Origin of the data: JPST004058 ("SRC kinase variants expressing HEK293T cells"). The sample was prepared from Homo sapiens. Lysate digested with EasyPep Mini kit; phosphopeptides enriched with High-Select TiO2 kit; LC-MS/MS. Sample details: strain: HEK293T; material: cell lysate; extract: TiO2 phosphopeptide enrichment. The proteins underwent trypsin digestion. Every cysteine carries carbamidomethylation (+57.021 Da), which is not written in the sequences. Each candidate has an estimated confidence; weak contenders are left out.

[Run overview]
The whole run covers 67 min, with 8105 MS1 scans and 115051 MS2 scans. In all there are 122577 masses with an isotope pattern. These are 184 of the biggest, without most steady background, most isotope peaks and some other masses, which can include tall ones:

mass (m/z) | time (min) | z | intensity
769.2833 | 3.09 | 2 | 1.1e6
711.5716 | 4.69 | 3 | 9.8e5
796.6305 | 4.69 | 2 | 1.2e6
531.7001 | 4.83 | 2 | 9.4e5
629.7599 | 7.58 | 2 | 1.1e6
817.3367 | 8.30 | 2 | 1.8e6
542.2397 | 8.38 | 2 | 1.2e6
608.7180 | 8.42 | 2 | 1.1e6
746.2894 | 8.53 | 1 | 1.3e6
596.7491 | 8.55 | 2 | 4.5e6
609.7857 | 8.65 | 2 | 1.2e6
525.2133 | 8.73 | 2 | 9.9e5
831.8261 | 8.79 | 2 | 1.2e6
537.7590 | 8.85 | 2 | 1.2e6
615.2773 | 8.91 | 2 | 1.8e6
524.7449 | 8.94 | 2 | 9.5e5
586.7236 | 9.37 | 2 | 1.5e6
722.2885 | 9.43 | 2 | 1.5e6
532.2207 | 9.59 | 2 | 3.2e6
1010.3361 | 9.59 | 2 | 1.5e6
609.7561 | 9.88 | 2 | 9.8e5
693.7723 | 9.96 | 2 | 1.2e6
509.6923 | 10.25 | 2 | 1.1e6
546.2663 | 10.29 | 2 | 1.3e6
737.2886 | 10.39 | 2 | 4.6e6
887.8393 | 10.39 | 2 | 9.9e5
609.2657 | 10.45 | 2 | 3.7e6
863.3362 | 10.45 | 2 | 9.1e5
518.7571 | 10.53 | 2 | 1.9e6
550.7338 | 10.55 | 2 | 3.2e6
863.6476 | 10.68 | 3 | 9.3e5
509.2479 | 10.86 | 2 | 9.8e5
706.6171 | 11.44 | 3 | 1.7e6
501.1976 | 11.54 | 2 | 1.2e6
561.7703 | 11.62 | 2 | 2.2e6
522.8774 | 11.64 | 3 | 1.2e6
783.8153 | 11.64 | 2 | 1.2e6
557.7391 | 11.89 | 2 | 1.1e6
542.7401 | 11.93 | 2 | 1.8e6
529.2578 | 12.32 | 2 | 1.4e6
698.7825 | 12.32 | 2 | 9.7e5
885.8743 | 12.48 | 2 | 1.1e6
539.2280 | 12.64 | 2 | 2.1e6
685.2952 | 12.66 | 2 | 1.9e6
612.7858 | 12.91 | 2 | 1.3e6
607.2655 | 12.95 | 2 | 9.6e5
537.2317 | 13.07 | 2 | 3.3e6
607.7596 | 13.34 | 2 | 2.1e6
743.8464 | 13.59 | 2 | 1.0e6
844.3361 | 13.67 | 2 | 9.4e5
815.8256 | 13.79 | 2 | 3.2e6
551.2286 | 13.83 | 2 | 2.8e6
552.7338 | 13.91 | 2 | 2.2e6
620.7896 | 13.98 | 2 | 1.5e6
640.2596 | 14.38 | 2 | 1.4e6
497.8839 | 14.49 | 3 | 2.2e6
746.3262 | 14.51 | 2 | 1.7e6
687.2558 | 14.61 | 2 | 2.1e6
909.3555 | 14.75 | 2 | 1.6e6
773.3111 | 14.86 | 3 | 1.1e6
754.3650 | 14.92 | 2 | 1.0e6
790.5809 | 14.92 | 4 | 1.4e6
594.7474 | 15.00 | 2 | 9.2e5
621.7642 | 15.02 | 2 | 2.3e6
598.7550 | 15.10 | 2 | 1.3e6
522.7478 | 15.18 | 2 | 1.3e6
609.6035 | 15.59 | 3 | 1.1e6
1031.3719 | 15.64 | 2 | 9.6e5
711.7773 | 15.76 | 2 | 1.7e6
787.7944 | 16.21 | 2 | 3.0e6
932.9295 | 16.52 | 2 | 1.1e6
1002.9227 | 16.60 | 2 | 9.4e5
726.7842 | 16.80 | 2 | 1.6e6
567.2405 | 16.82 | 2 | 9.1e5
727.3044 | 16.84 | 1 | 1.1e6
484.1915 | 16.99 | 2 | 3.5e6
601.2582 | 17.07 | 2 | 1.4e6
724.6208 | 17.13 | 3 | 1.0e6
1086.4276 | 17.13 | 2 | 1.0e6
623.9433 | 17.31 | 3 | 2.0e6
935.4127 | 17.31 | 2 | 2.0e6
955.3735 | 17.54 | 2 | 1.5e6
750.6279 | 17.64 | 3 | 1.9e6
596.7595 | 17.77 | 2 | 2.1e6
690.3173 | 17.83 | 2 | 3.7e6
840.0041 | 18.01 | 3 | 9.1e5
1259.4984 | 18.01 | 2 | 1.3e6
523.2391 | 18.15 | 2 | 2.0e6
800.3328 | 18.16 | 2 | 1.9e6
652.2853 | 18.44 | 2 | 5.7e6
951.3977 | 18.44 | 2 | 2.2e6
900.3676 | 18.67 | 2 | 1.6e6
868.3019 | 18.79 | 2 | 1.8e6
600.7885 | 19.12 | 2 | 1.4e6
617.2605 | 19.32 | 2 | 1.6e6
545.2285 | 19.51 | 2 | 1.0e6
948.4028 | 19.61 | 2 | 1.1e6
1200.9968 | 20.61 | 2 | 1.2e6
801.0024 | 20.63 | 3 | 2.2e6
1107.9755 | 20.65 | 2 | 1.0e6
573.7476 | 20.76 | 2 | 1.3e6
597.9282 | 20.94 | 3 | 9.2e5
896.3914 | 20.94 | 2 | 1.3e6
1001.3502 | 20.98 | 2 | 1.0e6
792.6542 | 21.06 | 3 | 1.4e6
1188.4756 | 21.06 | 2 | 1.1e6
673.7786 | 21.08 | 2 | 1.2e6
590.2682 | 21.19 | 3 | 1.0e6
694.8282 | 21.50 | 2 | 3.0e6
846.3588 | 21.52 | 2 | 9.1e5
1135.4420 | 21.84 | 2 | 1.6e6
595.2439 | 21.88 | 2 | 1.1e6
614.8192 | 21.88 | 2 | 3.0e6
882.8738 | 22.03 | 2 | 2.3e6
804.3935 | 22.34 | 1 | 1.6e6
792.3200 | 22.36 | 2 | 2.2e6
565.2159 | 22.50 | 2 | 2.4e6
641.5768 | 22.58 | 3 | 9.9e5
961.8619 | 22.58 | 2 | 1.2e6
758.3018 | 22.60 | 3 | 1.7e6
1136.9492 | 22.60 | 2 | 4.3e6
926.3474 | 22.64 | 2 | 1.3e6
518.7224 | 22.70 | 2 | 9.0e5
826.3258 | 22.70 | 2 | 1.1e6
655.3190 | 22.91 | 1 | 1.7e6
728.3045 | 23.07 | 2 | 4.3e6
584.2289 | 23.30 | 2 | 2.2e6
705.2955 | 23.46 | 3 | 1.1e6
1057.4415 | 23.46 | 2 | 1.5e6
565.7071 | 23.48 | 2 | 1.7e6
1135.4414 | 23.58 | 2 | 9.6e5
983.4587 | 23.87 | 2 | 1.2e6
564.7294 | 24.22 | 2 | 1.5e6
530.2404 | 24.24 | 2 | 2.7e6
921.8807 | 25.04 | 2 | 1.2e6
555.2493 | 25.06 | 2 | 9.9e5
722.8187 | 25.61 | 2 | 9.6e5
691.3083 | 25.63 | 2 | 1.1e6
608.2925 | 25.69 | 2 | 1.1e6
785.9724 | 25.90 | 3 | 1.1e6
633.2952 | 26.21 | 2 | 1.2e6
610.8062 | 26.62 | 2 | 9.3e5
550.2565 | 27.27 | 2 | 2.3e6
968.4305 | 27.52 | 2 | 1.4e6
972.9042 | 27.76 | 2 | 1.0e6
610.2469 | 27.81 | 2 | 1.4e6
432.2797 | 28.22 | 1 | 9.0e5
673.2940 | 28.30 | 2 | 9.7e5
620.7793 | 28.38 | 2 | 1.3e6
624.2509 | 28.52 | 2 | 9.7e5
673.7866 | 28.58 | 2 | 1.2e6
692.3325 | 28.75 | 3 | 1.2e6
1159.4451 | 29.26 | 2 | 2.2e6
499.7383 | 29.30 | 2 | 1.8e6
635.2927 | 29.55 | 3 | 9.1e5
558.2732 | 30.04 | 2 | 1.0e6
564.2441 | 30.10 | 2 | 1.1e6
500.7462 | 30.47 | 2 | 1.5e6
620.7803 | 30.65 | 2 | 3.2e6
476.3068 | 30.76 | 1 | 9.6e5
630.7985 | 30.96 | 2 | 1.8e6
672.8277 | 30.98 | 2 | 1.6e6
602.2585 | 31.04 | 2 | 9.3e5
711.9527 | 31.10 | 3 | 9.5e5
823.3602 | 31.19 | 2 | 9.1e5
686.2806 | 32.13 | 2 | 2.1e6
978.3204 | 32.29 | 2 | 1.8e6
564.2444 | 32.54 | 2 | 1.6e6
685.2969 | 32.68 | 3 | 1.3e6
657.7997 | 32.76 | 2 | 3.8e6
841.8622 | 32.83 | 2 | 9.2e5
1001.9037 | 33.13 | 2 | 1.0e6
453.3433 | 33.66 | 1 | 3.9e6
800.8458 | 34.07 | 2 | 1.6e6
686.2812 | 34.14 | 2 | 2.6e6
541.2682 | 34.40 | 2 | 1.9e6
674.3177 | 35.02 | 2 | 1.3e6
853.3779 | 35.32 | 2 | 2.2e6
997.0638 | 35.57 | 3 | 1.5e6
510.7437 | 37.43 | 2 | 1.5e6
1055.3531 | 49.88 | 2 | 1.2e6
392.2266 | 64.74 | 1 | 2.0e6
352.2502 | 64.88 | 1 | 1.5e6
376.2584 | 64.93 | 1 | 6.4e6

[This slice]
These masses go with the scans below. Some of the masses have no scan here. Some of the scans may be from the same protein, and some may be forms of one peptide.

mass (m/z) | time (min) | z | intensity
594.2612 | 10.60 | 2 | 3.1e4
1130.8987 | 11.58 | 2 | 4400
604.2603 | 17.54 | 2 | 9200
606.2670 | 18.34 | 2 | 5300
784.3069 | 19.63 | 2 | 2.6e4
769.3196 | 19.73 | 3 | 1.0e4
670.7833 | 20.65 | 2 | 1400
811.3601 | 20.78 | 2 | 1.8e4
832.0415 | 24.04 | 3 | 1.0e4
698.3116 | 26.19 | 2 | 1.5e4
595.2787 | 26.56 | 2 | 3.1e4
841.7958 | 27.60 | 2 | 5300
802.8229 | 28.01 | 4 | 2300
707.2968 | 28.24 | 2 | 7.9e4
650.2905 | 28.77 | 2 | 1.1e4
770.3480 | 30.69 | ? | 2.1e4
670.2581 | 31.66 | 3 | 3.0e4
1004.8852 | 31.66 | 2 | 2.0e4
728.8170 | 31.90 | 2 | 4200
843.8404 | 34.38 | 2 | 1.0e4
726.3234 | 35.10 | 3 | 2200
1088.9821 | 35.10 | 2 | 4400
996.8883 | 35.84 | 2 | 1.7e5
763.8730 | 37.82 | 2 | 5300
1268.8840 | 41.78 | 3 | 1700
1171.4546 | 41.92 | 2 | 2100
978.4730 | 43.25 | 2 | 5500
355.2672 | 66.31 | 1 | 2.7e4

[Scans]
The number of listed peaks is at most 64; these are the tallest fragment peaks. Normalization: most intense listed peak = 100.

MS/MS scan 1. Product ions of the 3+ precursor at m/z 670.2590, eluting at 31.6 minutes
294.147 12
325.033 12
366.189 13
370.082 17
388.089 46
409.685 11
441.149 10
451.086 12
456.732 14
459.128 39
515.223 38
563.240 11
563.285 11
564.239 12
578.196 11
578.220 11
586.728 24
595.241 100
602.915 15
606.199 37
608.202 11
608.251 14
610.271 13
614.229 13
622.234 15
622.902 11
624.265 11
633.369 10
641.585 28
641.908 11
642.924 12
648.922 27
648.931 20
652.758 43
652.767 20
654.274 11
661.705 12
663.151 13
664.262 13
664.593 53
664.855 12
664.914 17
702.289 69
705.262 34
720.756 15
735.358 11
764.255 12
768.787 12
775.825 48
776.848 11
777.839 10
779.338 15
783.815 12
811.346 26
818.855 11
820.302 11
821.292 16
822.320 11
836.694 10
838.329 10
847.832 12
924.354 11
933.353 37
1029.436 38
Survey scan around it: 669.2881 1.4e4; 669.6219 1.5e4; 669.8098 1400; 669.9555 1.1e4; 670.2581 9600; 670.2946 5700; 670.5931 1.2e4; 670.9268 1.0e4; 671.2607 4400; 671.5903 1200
Sequence: SGY[+79.9663]AFVDCPDEHWAM[+15.9949]K (90%)
Marked peaks: y2 at 294.147; y8 at 1029.436; y8++ at 515.223; y9++ at 595.241; y10++ at 652.758; y11++ at 702.289; y12++ at 775.825; y13++ at 811.346; b3 at 388.089; b4 at 459.128; b5 at 606.199; b6 at 705.262; b7 at 820.302; y9-CH4SO++ at 563.240; y9-NH3++ at 586.728; y13-CH4SO++ at 779.338; y14-NH3++ at 924.354; b3-H2O at 370.082; b12-H2O++ at 720.756; p-CH4SO+++ at 648.922; p-H2O+++ at 664.262; p-NH3+++ at 664.593

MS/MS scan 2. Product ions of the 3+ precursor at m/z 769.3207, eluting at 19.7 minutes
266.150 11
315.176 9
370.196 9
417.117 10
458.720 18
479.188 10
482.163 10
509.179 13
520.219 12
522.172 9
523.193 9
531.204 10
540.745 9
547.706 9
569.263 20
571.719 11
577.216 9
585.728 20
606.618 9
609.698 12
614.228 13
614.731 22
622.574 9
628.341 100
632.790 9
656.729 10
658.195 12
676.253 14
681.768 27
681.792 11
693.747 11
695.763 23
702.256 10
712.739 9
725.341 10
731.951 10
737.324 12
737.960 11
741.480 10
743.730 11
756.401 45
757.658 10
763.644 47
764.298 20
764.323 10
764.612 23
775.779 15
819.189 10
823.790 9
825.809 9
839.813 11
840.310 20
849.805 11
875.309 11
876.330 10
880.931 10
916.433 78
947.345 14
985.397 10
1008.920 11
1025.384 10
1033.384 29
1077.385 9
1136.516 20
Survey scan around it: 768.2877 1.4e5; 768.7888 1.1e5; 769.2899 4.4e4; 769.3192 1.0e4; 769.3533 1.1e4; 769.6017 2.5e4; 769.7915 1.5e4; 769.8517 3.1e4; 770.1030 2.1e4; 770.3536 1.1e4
Sequence: YQHY[+79.9663]GQQGQGYCQPDAAVR (70%) / Y[+79.9663]QHYGQQGQGYCQPDAAVR (15%)
These differ only in where the modification sits.
Marked peaks for the first candidate: y5++ at 266.150; y6 at 628.341; y7 at 756.401; y8 at 916.433; y8++ at 458.720; y10 at 1136.516; y11++ at 632.790; y13++ at 725.341; b9++ at 585.728; b10++ at 614.228; b11++ at 695.763; b12++ at 775.779; b13++ at 839.813; y7-NH3++ at 370.196; b9-NH3++ at 577.216; p-NH3+++ at 763.644; int. QGYC at 509.179; b13++ M+1 at 840.310

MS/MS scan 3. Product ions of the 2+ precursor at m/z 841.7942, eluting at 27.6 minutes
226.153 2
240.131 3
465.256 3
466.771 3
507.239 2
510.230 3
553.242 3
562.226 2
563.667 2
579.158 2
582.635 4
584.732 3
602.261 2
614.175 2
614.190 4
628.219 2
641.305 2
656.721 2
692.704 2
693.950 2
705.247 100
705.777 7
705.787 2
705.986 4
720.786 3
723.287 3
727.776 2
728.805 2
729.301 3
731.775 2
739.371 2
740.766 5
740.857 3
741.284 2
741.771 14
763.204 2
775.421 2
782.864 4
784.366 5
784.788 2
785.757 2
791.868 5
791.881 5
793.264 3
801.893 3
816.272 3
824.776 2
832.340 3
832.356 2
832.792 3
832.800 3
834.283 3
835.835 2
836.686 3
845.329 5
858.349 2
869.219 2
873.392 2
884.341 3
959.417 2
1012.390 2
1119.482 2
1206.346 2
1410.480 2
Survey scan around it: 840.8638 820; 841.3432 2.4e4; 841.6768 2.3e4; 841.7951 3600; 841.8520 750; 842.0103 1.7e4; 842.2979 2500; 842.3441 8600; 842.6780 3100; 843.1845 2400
Sequence: DSAPY[+79.9663]GEYGSWY[+79.9663]K (55%) / DSAPY[+79.9663]GEY[+79.9663]GSWYK (25%)
These differ only in where the modification sits.
Marked peaks for the first candidate: y7 at 1012.390; y9++ at 656.721; y10++ at 705.247; y11++ at 740.766; b5 at 614.190; p-H2O++ at 832.792

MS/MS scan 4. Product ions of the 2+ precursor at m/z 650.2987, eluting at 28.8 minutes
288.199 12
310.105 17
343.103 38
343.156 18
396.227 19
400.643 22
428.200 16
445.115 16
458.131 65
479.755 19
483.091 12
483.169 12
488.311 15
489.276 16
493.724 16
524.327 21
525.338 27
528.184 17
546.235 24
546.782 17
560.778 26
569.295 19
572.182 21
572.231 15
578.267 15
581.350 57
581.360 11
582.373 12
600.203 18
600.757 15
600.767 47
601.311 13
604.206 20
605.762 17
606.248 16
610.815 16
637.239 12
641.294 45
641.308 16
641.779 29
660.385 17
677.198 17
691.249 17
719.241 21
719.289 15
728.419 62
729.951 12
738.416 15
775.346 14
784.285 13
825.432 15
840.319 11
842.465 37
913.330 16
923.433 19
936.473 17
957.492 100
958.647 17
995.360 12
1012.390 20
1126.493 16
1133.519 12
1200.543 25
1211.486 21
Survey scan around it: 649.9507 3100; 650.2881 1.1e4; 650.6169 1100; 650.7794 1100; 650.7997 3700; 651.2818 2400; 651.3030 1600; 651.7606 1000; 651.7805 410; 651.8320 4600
Sequence: VY[+79.9663]DNFGHVIR (99%)
Marked peaks: y2 at 288.199; y4 at 524.327; y5 at 581.350; y6 at 728.419; y7 at 842.465; y8 at 957.492; y9 at 1200.543; y9++ at 600.767; b2 at 343.103; b3 at 458.131; b4 at 572.182; b5 at 719.241; b7 at 913.330; b8 at 1012.390; y7-NH3 at 825.432; b8-NH3 at 995.360; a5 at 691.249; p-H3PO4++ at 601.311; p-H2O++ at 641.294; p-NH3++ at 641.779

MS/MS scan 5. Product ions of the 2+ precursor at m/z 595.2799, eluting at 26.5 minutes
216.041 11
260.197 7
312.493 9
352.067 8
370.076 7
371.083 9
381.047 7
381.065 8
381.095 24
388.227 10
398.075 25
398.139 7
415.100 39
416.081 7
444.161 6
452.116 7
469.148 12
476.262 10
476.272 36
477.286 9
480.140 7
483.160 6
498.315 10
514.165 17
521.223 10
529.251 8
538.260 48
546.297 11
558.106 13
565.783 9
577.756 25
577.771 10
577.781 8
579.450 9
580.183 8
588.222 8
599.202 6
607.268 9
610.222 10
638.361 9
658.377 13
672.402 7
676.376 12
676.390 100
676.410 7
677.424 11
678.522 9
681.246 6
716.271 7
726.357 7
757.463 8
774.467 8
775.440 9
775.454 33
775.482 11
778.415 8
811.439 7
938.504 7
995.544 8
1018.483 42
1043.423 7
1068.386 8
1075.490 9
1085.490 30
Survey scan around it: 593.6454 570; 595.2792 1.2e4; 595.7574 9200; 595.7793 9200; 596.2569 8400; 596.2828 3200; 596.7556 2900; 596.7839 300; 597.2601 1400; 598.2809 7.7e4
Sequence: NGY[+79.9663]VTVSEIK (99%)
Marked peaks: y2 at 260.197; y4 at 476.272; y6 at 676.390; y7 at 775.454; y7++ at 388.227; y8 at 1018.483; y9 at 1075.490; y9++ at 538.260; b3 at 415.100; b4 at 514.165; y6-H2O at 658.377; y9-H2O++ at 529.251; b3-NH3 at 398.075; p-H3PO4++ at 546.297; imm. Y(ph) at 216.041

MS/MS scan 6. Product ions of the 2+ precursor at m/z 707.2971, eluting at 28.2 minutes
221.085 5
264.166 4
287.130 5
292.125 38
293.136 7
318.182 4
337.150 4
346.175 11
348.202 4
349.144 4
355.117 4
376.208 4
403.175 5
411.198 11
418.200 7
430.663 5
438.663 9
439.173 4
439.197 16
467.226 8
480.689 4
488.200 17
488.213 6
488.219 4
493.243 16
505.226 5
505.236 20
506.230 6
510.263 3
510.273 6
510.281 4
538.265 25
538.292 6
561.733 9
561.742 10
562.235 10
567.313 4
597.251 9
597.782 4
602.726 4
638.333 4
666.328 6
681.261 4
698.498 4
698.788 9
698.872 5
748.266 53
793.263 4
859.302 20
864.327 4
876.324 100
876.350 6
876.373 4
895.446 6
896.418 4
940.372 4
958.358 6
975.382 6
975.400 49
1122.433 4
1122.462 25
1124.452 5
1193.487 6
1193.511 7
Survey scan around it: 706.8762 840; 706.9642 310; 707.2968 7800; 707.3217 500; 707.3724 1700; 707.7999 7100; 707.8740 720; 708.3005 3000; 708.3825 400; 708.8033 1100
Sequence: GYAFVQY[+79.9663]SNER (99%)
Marked peaks: y3 at 418.200; y4 at 505.236; y5 at 748.266; y6 at 876.324; y6++ at 438.663; y7 at 975.400; y7++ at 488.200; y8 at 1122.462; y8++ at 561.733; y9 at 1193.487; y9++ at 597.251; b3 at 292.125; b4 at 439.197; b5 at 538.265; b6 at 666.328; y2-NH3 at 287.130; y4-NH3 at 488.213; y6-NH3 at 859.302; y7-NH3 at 958.358; a5 at 510.273; a6 at 638.333; p-NH3++ at 698.788; int. AFV at 318.182; y8++ M+1 at 562.235

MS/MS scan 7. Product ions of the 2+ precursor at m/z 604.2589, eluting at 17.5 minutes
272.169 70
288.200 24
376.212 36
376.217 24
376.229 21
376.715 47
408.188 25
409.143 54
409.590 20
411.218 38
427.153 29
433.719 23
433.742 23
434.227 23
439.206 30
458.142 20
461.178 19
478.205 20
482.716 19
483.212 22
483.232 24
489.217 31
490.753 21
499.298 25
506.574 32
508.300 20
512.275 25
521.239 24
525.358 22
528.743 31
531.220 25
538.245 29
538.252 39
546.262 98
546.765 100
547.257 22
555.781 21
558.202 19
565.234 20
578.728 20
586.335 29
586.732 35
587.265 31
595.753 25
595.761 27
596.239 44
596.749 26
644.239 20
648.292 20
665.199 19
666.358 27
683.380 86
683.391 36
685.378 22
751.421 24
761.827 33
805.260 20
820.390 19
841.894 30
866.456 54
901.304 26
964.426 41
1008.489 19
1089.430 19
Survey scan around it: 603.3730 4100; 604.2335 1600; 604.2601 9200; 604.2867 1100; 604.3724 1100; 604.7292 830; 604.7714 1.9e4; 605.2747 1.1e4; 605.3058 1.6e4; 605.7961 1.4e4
Sequence: ENNS[+79.9663]PSNLPR (99%)
Marked peaks: y2 at 272.169; y4 at 499.298; y5 at 586.335; y6 at 683.380; y8 at 964.426; y8++ at 482.716; y6-NH3 at 666.358; y8-H3PO4 at 866.456; y8-H3PO4++ at 433.719; y9-H3PO4++ at 490.753; y9-NH3++ at 531.220; b4-H3PO4 at 427.153; b7-H2O at 805.260; p-NH3++ at 595.753; y8++ M+1 at 483.212

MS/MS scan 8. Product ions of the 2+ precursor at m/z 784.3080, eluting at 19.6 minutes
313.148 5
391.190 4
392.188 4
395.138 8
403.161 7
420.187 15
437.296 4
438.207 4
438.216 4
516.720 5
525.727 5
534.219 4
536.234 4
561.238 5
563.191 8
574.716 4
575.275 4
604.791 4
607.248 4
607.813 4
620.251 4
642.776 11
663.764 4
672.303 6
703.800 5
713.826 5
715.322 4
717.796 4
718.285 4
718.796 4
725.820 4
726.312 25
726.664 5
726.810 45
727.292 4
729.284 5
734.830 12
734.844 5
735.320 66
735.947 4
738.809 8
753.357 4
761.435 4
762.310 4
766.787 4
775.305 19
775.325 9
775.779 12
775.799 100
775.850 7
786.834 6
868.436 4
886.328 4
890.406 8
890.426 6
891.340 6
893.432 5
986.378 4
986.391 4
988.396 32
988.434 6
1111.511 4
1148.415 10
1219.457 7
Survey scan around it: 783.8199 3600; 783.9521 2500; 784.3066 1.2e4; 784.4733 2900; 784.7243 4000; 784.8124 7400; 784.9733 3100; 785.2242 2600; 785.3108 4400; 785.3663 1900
Sequence: QGYACPYYHNS[+79.9663]K (90%)
Marked peaks: y6 at 891.340; y7 at 988.396; y8 at 1148.415; y8++ at 574.716; y9 at 1219.457; b4 at 420.187; y7-H3PO4 at 890.406; y8-H3PO4++ at 525.727; y9-H3PO4++ at 561.238; y10-H3PO4++ at 642.776; b4-NH3 at 403.161; b5-NH3 at 563.191; b8-NH3 at 986.378; p-H3PO4++ at 735.320; p-H2O++ at 775.305; p-NH3++ at 775.799; int. YAC at 395.138

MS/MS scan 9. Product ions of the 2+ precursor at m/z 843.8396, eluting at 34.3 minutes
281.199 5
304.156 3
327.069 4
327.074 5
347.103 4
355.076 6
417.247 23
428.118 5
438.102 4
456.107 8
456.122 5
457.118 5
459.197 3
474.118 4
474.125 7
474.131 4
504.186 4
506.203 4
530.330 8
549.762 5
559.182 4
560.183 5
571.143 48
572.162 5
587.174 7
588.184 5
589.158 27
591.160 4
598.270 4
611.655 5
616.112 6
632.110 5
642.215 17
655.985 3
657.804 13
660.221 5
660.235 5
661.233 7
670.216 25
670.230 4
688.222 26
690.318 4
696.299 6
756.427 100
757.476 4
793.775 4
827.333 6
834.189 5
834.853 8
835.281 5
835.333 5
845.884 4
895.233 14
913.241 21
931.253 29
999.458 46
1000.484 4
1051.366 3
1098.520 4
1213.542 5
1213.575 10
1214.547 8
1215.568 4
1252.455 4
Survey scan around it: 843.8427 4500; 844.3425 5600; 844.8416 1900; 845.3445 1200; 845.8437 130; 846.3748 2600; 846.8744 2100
Sequence: EY[+79.9663]TDVY[+79.9663]PEIIER (99%)
Marked peaks: y2 at 304.156; y3 at 417.247; y4 at 530.330; y6 at 756.427; y7 at 999.458; y8 at 1098.520; y8++ at 549.762; y9 at 1213.542; y10++ at 657.804; b3 at 474.125; b4 at 589.158; b5 at 688.222; b6 at 931.253; y9-H2O++ at 598.270; b3-H2O at 456.122; b4-H2O at 571.143; b5-H2O at 670.216; b6-H2O at 913.241; p-NH3++ at 835.333; int. Y[+79.9663]TDV at 559.182

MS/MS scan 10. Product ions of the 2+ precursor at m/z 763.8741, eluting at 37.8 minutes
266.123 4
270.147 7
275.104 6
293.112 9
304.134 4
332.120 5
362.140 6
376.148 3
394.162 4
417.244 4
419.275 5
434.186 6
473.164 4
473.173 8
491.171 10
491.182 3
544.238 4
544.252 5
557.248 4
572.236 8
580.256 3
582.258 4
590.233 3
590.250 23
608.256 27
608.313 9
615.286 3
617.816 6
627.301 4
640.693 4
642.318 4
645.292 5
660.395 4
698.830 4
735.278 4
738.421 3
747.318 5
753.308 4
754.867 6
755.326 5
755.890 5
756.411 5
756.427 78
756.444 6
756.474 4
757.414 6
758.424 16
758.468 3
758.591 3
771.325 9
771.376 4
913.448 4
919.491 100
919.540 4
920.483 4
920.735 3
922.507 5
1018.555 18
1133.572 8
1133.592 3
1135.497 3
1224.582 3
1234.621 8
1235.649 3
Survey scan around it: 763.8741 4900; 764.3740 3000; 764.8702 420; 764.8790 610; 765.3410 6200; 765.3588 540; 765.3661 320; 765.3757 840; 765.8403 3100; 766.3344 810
Compared with scan 9, the neutral mass is about 159.93 Da lighter. Shared peaks include that scan's y3 and y6. Moved by the same mass: scan 9's b6 to 771.325.
Sequence: EYTDVYPEIIER (99%)
Marked peaks: y3 at 417.244; y6 at 756.427; y7 at 919.491; y8 at 1018.555; y9 at 1133.592; y10 at 1234.621; y10++ at 617.816; b2 at 293.112; b3 at 394.162; b5 at 608.256; b6 at 771.325; y6-H2O at 738.421; b2-H2O at 275.104; b3-H2O at 376.148; b4-H2O at 491.182; b5-H2O at 590.250; b6-H2O at 753.308; p-H2O++ at 754.867

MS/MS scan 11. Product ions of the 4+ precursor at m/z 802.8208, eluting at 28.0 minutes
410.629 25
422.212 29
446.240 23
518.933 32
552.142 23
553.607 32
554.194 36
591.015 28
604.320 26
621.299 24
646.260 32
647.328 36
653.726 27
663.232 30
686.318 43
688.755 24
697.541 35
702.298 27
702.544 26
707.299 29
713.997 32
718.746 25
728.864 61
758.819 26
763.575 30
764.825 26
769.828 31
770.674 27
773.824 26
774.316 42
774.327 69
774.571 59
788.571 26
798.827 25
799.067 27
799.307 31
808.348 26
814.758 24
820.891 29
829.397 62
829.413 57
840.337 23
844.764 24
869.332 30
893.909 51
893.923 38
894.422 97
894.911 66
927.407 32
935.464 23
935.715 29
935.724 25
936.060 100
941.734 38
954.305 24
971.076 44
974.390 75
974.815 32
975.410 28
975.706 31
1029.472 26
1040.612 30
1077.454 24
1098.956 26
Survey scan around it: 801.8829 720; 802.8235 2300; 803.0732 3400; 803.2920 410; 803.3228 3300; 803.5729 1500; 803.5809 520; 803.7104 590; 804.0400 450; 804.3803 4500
Sequence: GTEPS[+79.9663]TDGETS[+79.9663]EAESNYSVSEHHDTILR (40%) / GT[+79.9663]EPSTDGETS[+79.9663]EAESNYSVSEHHDTILR (15%) / GTEPST[+79.9663]DGETS[+79.9663]EAESNYSVSEHHDTILR (10%) / GTEPSTDGET[+79.9663]S[+79.9663]EAESNYSVSEHHDTILR (5%)
These differ only in where the modification sits.
Marked peaks for the first candidate: y7++ at 446.240; y11++ at 647.328; y12++ at 728.864; y14++ at 829.397; y15++ at 893.923; y18++ at 1077.454; y25+++ at 974.390; b9 at 954.305; y14-NH3++ at 820.891

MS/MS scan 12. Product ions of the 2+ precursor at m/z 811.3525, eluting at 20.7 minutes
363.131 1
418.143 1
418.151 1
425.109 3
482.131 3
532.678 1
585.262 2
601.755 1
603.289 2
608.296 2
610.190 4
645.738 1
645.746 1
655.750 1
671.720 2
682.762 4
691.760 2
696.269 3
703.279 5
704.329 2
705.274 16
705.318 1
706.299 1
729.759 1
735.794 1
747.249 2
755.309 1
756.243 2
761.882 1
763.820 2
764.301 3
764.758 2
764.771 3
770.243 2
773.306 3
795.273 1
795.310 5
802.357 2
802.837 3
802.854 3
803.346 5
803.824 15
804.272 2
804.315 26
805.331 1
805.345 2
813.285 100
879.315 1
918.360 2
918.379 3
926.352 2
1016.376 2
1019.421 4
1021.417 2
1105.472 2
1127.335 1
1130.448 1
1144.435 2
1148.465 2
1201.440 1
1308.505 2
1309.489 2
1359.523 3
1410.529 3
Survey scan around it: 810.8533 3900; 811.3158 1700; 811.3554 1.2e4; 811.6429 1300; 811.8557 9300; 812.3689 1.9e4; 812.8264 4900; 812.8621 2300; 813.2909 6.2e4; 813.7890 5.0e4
Sequence: IVTCETNTGEVY[+79.9663]R (99%)
Marked peaks: y2 at 418.151; y5 at 703.279; y6 at 804.315; y7 at 918.379; y8 at 1019.421; y9 at 1148.465; y10 at 1308.505; y11++ at 705.274; b5 at 603.289; b6 at 704.329; b10 at 1105.472; y9-H2O at 1130.448; y10-H2O++ at 645.746; y11-H2O++ at 696.269; b5-H2O at 585.262; p-H2O++ at 802.357; p-NH3++ at 802.837; p-H2O++ M+1 at 802.854; p-NH3++ M+1 at 803.346

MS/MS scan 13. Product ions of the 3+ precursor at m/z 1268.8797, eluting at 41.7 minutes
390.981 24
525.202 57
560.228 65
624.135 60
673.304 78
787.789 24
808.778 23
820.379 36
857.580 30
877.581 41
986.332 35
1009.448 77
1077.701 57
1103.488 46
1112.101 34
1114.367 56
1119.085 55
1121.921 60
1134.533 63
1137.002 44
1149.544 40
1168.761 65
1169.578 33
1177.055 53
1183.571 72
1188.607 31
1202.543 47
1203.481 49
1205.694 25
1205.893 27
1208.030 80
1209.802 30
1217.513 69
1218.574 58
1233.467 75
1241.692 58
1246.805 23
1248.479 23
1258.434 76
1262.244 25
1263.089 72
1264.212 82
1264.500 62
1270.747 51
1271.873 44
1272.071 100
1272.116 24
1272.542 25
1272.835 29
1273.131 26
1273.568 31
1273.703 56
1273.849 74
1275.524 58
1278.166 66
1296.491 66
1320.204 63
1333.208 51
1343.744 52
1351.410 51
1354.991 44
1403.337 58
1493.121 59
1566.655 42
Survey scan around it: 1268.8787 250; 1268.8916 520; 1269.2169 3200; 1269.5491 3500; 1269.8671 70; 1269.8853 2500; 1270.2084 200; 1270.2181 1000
Sequence: DTLDDLFPNEDEQSPAPSPGGGDVSGQHGGY[+79.9663]EIPAR (55%)
Marked peaks: y20++ at 1009.448; y23++ at 1137.002; y29++ at 1493.121; y30++ at 1566.655; b5 at 560.228; b6 at 673.304; b7 at 820.379; b11 at 1275.524

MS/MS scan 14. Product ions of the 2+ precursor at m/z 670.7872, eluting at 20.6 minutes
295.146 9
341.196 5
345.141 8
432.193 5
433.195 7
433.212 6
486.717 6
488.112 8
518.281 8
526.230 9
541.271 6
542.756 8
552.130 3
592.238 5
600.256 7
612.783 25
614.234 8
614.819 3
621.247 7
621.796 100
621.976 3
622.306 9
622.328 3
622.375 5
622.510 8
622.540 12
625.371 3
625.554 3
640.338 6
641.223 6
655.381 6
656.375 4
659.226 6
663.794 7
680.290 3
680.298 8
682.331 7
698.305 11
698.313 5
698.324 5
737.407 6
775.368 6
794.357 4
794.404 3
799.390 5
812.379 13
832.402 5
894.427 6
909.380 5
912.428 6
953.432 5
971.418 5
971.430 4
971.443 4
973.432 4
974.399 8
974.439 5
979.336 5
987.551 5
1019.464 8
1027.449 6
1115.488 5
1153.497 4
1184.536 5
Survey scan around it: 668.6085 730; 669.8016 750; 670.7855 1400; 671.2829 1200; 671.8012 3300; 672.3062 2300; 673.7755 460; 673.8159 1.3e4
Sequence: TGICIHETDS[+79.9663]K (90%)
Marked peaks: y5 at 659.226; y7 at 909.380; b4 at 432.193; b6 at 682.331; b8 at 912.428; b9 at 1027.449; y5-H2O at 641.223; y6-H3PO4 at 698.313; y8-H3PO4 at 971.430; y9-H3PO4++ at 542.756; b8-H2O at 894.427; p-H3PO4++ at 621.796

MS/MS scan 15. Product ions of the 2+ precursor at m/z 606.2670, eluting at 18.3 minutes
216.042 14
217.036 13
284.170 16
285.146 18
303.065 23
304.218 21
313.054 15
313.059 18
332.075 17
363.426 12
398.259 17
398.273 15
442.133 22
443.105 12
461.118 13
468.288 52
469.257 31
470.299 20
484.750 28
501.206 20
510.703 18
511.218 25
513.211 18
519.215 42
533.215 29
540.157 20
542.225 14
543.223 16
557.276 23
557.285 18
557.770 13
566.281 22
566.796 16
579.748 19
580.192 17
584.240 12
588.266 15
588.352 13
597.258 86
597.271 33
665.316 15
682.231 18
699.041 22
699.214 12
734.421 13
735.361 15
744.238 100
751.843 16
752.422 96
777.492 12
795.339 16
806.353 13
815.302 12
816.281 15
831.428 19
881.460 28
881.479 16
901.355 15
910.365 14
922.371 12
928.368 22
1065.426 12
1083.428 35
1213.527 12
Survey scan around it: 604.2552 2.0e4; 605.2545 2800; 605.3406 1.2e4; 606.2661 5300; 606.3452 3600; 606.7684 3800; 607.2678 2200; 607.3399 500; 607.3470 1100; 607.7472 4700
Sequence: Y[+79.9663]SEFHALHK (99%)
Marked peaks: y2 at 284.170; y4 at 468.288; y6 at 752.422; y7 at 881.460; y8++ at 484.750; b5 at 744.238; b7 at 928.368; b8 at 1065.426; b8++ at 533.215; b2-H2O at 313.059; b7-H2O at 910.365; a1 at 216.042; p-H3PO4++ at 557.276; p-H2O++ at 597.258; int. FHAL at 469.257; int. SEFH at 501.206

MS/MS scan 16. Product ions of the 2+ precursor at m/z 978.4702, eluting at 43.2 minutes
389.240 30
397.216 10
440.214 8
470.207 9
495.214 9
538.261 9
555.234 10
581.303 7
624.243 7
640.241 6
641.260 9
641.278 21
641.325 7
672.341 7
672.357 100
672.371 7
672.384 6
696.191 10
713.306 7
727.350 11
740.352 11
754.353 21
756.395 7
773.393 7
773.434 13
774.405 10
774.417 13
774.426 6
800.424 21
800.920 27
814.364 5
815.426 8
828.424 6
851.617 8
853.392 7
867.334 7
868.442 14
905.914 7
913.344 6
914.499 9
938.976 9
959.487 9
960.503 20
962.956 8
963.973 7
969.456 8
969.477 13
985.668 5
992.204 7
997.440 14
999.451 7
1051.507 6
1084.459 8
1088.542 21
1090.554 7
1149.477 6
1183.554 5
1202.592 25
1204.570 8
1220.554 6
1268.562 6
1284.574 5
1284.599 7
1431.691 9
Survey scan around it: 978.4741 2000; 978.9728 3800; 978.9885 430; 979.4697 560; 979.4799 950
Sequence: LY[+79.9663]IGNLNESVTPADLEK (99%)
Marked peaks: y3 at 389.240; y6 at 672.357; y7 at 773.393; y9 at 959.487; y10 at 1088.542; y11 at 1202.592; y15++ at 800.424; b3 at 470.207; b5 at 641.278; b6 at 754.353; b8 at 997.440; b9 at 1084.459; b10 at 1183.554; b11 at 1284.599; b5-NH3 at 624.243; p-H2O++ at 969.456; y15++ M+1 at 800.920

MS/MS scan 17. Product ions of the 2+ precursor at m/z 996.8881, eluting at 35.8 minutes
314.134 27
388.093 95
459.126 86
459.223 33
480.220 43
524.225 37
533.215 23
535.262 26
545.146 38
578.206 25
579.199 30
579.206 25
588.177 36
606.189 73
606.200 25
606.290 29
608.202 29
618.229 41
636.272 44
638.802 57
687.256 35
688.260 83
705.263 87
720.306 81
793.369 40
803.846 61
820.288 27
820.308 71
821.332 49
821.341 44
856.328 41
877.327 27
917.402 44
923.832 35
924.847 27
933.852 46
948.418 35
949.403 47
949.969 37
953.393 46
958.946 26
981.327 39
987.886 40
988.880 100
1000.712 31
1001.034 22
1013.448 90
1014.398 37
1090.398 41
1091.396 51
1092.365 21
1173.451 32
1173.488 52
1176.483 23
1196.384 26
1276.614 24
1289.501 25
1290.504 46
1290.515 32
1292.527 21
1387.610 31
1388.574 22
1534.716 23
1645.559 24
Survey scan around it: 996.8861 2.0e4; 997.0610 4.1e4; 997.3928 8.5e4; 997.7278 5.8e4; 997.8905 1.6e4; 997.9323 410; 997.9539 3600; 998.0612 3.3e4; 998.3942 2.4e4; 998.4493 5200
Against scan 1, this peptide measures about 15.99 Da lighter. The peaks in common include scan 1's b3, b4, b5, b6 and b7. Shifted by that mass: scan 1's y8 to 1013.448.
Sequence: SGY[+79.9663]AFVDCPDEHWAMK (99%)
Marked peaks: y4 at 535.262; y8 at 1013.448; y9 at 1173.488; y14++ at 924.847; b3 at 388.093; b4 at 459.126; b5 at 606.200; b6 at 705.263; b7 at 820.288; b15++ at 923.832; b5-H2O at 588.177; b6-H2O at 687.256; p-H2O++ at 987.886; int. EHWA at 524.225

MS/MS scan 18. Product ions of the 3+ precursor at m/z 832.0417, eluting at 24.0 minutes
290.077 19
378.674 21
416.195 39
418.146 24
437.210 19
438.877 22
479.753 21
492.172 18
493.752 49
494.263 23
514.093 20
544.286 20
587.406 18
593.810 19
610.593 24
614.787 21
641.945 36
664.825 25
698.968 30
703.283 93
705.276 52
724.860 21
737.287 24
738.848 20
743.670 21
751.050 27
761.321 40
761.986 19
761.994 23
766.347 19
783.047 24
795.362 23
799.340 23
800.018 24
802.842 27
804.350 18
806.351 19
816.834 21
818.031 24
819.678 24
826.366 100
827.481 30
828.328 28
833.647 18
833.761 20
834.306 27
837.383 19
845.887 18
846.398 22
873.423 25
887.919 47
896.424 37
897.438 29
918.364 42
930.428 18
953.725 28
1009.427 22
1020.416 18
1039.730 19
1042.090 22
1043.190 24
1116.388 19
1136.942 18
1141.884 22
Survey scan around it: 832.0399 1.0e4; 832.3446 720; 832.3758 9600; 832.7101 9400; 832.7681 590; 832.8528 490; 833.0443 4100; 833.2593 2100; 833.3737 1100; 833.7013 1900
Relative to scan 12, this peptide measures about 872.41 Da heavier. The peaks in common include that scan's y2, y5, y7 and y11++.
Sequence: VLHEAEGHIVTCETNTGEVY[+79.9663]R (90%)
Marked peaks: y2 at 418.146; y5 at 703.283; y7 at 918.364; y11++ at 705.276; y19+++ at 761.321; b8 at 873.423; b8++ at 437.210; b9++ at 493.752; b11++ at 593.810; b15++ at 845.887; b16++ at 896.424; y13-NH3++ at 802.842; b12-H2O++ at 664.825; b15-NH3++ at 837.383; b16-NH3++ at 887.919; p-NH3+++ at 826.366; int. TCET at 492.172

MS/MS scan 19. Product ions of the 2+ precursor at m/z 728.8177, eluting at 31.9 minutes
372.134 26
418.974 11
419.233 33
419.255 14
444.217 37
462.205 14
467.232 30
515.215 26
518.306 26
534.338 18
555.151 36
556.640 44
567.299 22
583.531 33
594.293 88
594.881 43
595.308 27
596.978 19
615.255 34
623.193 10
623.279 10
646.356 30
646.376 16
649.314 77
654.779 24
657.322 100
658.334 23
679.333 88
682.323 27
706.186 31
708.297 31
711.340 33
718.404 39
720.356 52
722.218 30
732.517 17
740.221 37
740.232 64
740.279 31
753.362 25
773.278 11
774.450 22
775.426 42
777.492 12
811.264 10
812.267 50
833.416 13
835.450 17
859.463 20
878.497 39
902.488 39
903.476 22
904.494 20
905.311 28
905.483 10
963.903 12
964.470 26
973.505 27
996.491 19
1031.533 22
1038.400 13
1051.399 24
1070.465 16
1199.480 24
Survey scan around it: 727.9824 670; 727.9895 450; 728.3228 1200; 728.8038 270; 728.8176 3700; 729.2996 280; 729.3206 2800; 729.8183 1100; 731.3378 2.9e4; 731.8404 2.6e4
Sequence: [-17.0265]-QY[+79.9663]AEQGAQVPFR (99%)
Marked peaks: y4 at 518.306; y5 at 646.376; y8 at 902.488; y9 at 1031.533; b4 at 555.151; b6 at 740.232; b7 at 811.264; b9 at 1038.400; b6-H2O at 722.218

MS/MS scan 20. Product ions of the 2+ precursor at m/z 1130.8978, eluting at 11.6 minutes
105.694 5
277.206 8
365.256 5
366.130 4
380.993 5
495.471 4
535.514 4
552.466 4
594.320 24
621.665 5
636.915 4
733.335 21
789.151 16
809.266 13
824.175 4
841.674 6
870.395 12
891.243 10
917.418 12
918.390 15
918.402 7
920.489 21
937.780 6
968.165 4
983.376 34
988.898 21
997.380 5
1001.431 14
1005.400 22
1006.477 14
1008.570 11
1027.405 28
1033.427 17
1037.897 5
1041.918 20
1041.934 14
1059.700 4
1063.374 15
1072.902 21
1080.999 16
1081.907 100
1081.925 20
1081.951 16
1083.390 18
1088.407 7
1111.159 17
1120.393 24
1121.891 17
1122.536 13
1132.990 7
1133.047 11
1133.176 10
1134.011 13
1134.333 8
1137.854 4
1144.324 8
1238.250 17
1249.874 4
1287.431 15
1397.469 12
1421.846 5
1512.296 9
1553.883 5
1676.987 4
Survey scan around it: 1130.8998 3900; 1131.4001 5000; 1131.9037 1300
Sequence: T[+79.9663]CAESDFVCNNGQCVPS[+79.9663]R (25%) / TCAES[+79.9663]DFVCNNGQCVPS[+79.9663]R (10%) / T[+79.9663]CAES[+79.9663]DFVCNNGQCVPSR (5%)
These differ only in where the modification sits.
Marked peaks for the first candidate: y8 at 997.380; b7 at 891.243; p-H3PO4++ at 1081.907; p-H2O++ at 1121.891

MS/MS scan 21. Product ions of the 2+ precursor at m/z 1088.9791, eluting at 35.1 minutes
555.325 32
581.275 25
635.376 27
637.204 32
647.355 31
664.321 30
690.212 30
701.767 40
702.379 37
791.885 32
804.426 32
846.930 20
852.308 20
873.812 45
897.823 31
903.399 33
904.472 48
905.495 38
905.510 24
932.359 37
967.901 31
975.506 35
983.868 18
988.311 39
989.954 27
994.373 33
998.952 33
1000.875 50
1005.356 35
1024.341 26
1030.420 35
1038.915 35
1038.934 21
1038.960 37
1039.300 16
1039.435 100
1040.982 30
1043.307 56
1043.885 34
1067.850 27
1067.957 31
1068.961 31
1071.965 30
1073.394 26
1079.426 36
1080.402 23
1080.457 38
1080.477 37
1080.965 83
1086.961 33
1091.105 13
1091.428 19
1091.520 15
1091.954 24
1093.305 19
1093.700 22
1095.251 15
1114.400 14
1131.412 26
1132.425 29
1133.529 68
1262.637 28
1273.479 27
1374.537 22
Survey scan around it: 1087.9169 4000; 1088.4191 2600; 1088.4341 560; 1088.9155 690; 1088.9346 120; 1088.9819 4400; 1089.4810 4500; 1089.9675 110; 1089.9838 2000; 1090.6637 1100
Sequence: GPNAAY[+79.9663]DFSQAATTGELAANK (85%) / GPNAAYDFS[+79.9663]QAATTGELAANK (5%)
These differ only in where the modification sits.
Marked peaks for the first candidate: y7 at 702.379; y9 at 904.472; y10 at 975.506; b10 at 1131.412; b12 at 1273.479; b13 at 1374.537; b6-NH3 at 637.204; b10-NH3 at 1114.400; p-NH3++ at 1080.477; b10 M+1 at 1132.425

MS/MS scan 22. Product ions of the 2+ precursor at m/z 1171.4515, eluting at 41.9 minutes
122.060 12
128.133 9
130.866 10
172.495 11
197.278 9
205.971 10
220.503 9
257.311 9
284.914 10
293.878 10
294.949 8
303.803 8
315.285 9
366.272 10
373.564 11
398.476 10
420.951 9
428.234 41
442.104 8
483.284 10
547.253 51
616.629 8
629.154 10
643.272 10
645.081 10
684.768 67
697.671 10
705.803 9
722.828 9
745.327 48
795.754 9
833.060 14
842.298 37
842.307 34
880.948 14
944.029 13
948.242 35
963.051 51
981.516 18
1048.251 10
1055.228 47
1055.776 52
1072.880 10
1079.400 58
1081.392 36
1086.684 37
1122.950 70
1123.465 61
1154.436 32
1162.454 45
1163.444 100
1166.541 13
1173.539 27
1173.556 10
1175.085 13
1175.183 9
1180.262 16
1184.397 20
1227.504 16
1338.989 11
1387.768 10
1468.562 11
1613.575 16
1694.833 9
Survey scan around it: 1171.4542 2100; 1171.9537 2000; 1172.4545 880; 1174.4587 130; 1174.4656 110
Sequence: ALGWDWGPDGGDSGEGS[+79.9663]AGEGER (85%)
Marked peaks: y5 at 547.253; y8 at 842.307; y17 at 1613.575; y21++ at 1079.400; b4 at 428.234; b12 at 1227.504; p-H2O++ at 1162.454

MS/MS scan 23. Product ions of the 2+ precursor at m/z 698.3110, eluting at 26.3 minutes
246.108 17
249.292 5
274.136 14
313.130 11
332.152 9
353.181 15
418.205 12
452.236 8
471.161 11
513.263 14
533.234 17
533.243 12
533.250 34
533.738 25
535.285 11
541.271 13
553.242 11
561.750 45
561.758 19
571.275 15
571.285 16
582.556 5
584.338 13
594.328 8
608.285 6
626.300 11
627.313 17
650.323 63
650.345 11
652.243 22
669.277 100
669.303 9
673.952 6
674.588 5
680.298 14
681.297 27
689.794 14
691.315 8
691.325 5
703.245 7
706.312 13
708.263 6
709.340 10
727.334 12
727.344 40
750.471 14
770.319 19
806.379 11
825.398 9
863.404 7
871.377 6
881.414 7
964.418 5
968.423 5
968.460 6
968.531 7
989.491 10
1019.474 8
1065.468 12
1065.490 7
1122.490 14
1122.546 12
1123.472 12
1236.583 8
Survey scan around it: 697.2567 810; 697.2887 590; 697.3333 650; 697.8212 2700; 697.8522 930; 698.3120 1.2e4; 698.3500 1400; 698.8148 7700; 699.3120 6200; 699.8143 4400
Sequence: CLGPPTTPGPY[+79.9663]R (99%)
Marked peaks: y5 at 669.277; y6 at 770.319; y7 at 871.377; y8 at 968.423; y9 at 1065.468; y9++ at 533.243; y10 at 1122.490; y10++ at 561.750; b6 at 626.300; b7 at 727.344; b9 at 881.414; y5-NH3 at 652.243; y10-NH3++ at 553.242; b3-H2O at 313.130; b6-H2O at 608.285; b7-H2O at 709.340; b8-H2O at 806.379; b9-H2O at 863.404; p-NH3++ at 689.794; int. GPPT at 353.181

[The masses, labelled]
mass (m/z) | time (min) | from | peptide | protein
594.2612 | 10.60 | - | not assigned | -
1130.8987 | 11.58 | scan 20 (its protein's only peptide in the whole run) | T[+79.9663]CAESDFVCNNGQCVPS[+79.9663]R (only a guess) | VLDLR, if the peptide is right (rests on one peptide)
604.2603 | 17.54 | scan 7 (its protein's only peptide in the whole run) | ENNS[+79.9663]PSNLPR | SCML1 (rests on one peptide)
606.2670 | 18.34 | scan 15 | Y[+79.9663]SEFHALHK | SNX24 (or a close relative)
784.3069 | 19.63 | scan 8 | QGYACPYYHNS[+79.9663]K | UNK
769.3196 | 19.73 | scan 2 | YQHY[+79.9663]GQQGQGYCQPDAAVR (site uncertain) | RAI1
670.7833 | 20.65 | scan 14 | TGICIHETDS[+79.9663]K | UNK
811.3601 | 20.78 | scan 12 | IVTCETNTGEVY[+79.9663]R | SNRPD3
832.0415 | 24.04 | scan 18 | VLHEAEGHIVTCETNTGEVY[+79.9663]R | SNRPD3
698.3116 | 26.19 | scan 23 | CLGPPTTPGPY[+79.9663]R | MPG
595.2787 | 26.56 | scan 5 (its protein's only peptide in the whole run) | NGY[+79.9663]VTVSEIK | SNF8 (rests on one peptide)
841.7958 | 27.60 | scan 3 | DSAPY[+79.9663]GEYGSWY[+79.9663]K (site uncertain) | KLC2
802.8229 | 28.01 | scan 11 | GTEPS[+79.9663]TDGETS[+79.9663]EAESNYSVSEHHDTILR (only a guess) | DNTTIP2, if the peptide is right
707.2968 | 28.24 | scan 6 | GYAFVQY[+79.9663]SNER | RALY
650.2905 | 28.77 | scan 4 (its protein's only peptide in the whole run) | VY[+79.9663]DNFGHVIR | RTEL1 (rests on one peptide)
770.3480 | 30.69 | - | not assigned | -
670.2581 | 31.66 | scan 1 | SGY[+79.9663]AFVDCPDEHWAM[+15.9949]K | IGF2BP1
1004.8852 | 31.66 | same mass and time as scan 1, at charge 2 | SGY[+79.9663]AFVDCPDEHWAM[+15.9949]K | IGF2BP1
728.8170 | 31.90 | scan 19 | [-17.0265]-QY[+79.9663]AEQGAQVPFR | RAI1
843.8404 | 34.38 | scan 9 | EY[+79.9663]TDVY[+79.9663]PEIIER | MAGED1 (or a close relative)
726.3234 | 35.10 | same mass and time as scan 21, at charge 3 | GPNAAY[+79.9663]DFSQAATTGELAANK (site uncertain) | MAGED1
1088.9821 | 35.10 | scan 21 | GPNAAY[+79.9663]DFSQAATTGELAANK (site uncertain) | MAGED1
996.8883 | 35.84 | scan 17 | SGY[+79.9663]AFVDCPDEHWAMK | IGF2BP1
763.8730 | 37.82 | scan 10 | EYTDVYPEIIER | MAGED1 (or a close relative)
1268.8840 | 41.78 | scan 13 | DTLDDLFPNEDEQSPAPSPGGGDVSGQHGGY[+79.9663]EIPAR (uncertain) | KLC2, if the peptide is right
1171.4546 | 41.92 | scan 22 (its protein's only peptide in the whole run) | ALGWDWGPDGGDSGEGS[+79.9663]AGEGER | SLC27A3 (rests on one peptide)
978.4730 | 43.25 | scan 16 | LY[+79.9663]IGNLNESVTPADLEK | IGF2BP1
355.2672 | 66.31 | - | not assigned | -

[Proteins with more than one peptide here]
- Scans 1, 16 and 17: 2 peptides of Insulin-like growth factor 2 mRNA-binding protein 1 (IGF2BP1, Q9NZI8). These scans cover residues 4-20 and 37-52 of its 577 residues.
- Scans 2 and 19: 2 peptides of Retinoic acid-induced protein 1 (RAI1, Q7Z5J4). These scans cover residues 156-167 and 311-329 of its 1906 residues.
- Scans 8 and 14: 2 peptides of RING finger protein unkempt homolog (UNK, Q9C0B0). These scans cover residues 127-137 and 230-241 of its 810 residues.
- Scans 9, 10 and 21: 2 peptides of Melanoma-associated antigen D1 (MAGED1, Q9Y5V3). These scans cover residues 121-141 and 504-515 of its 778 residues. 1 of the peptides could also come from a close relative.
- Scans 12 and 18: 2 peptides of Small nuclear ribonucleoprotein Sm D3 (SNRPD3, P62318). These scans cover residues 9-29 of its 126 residues.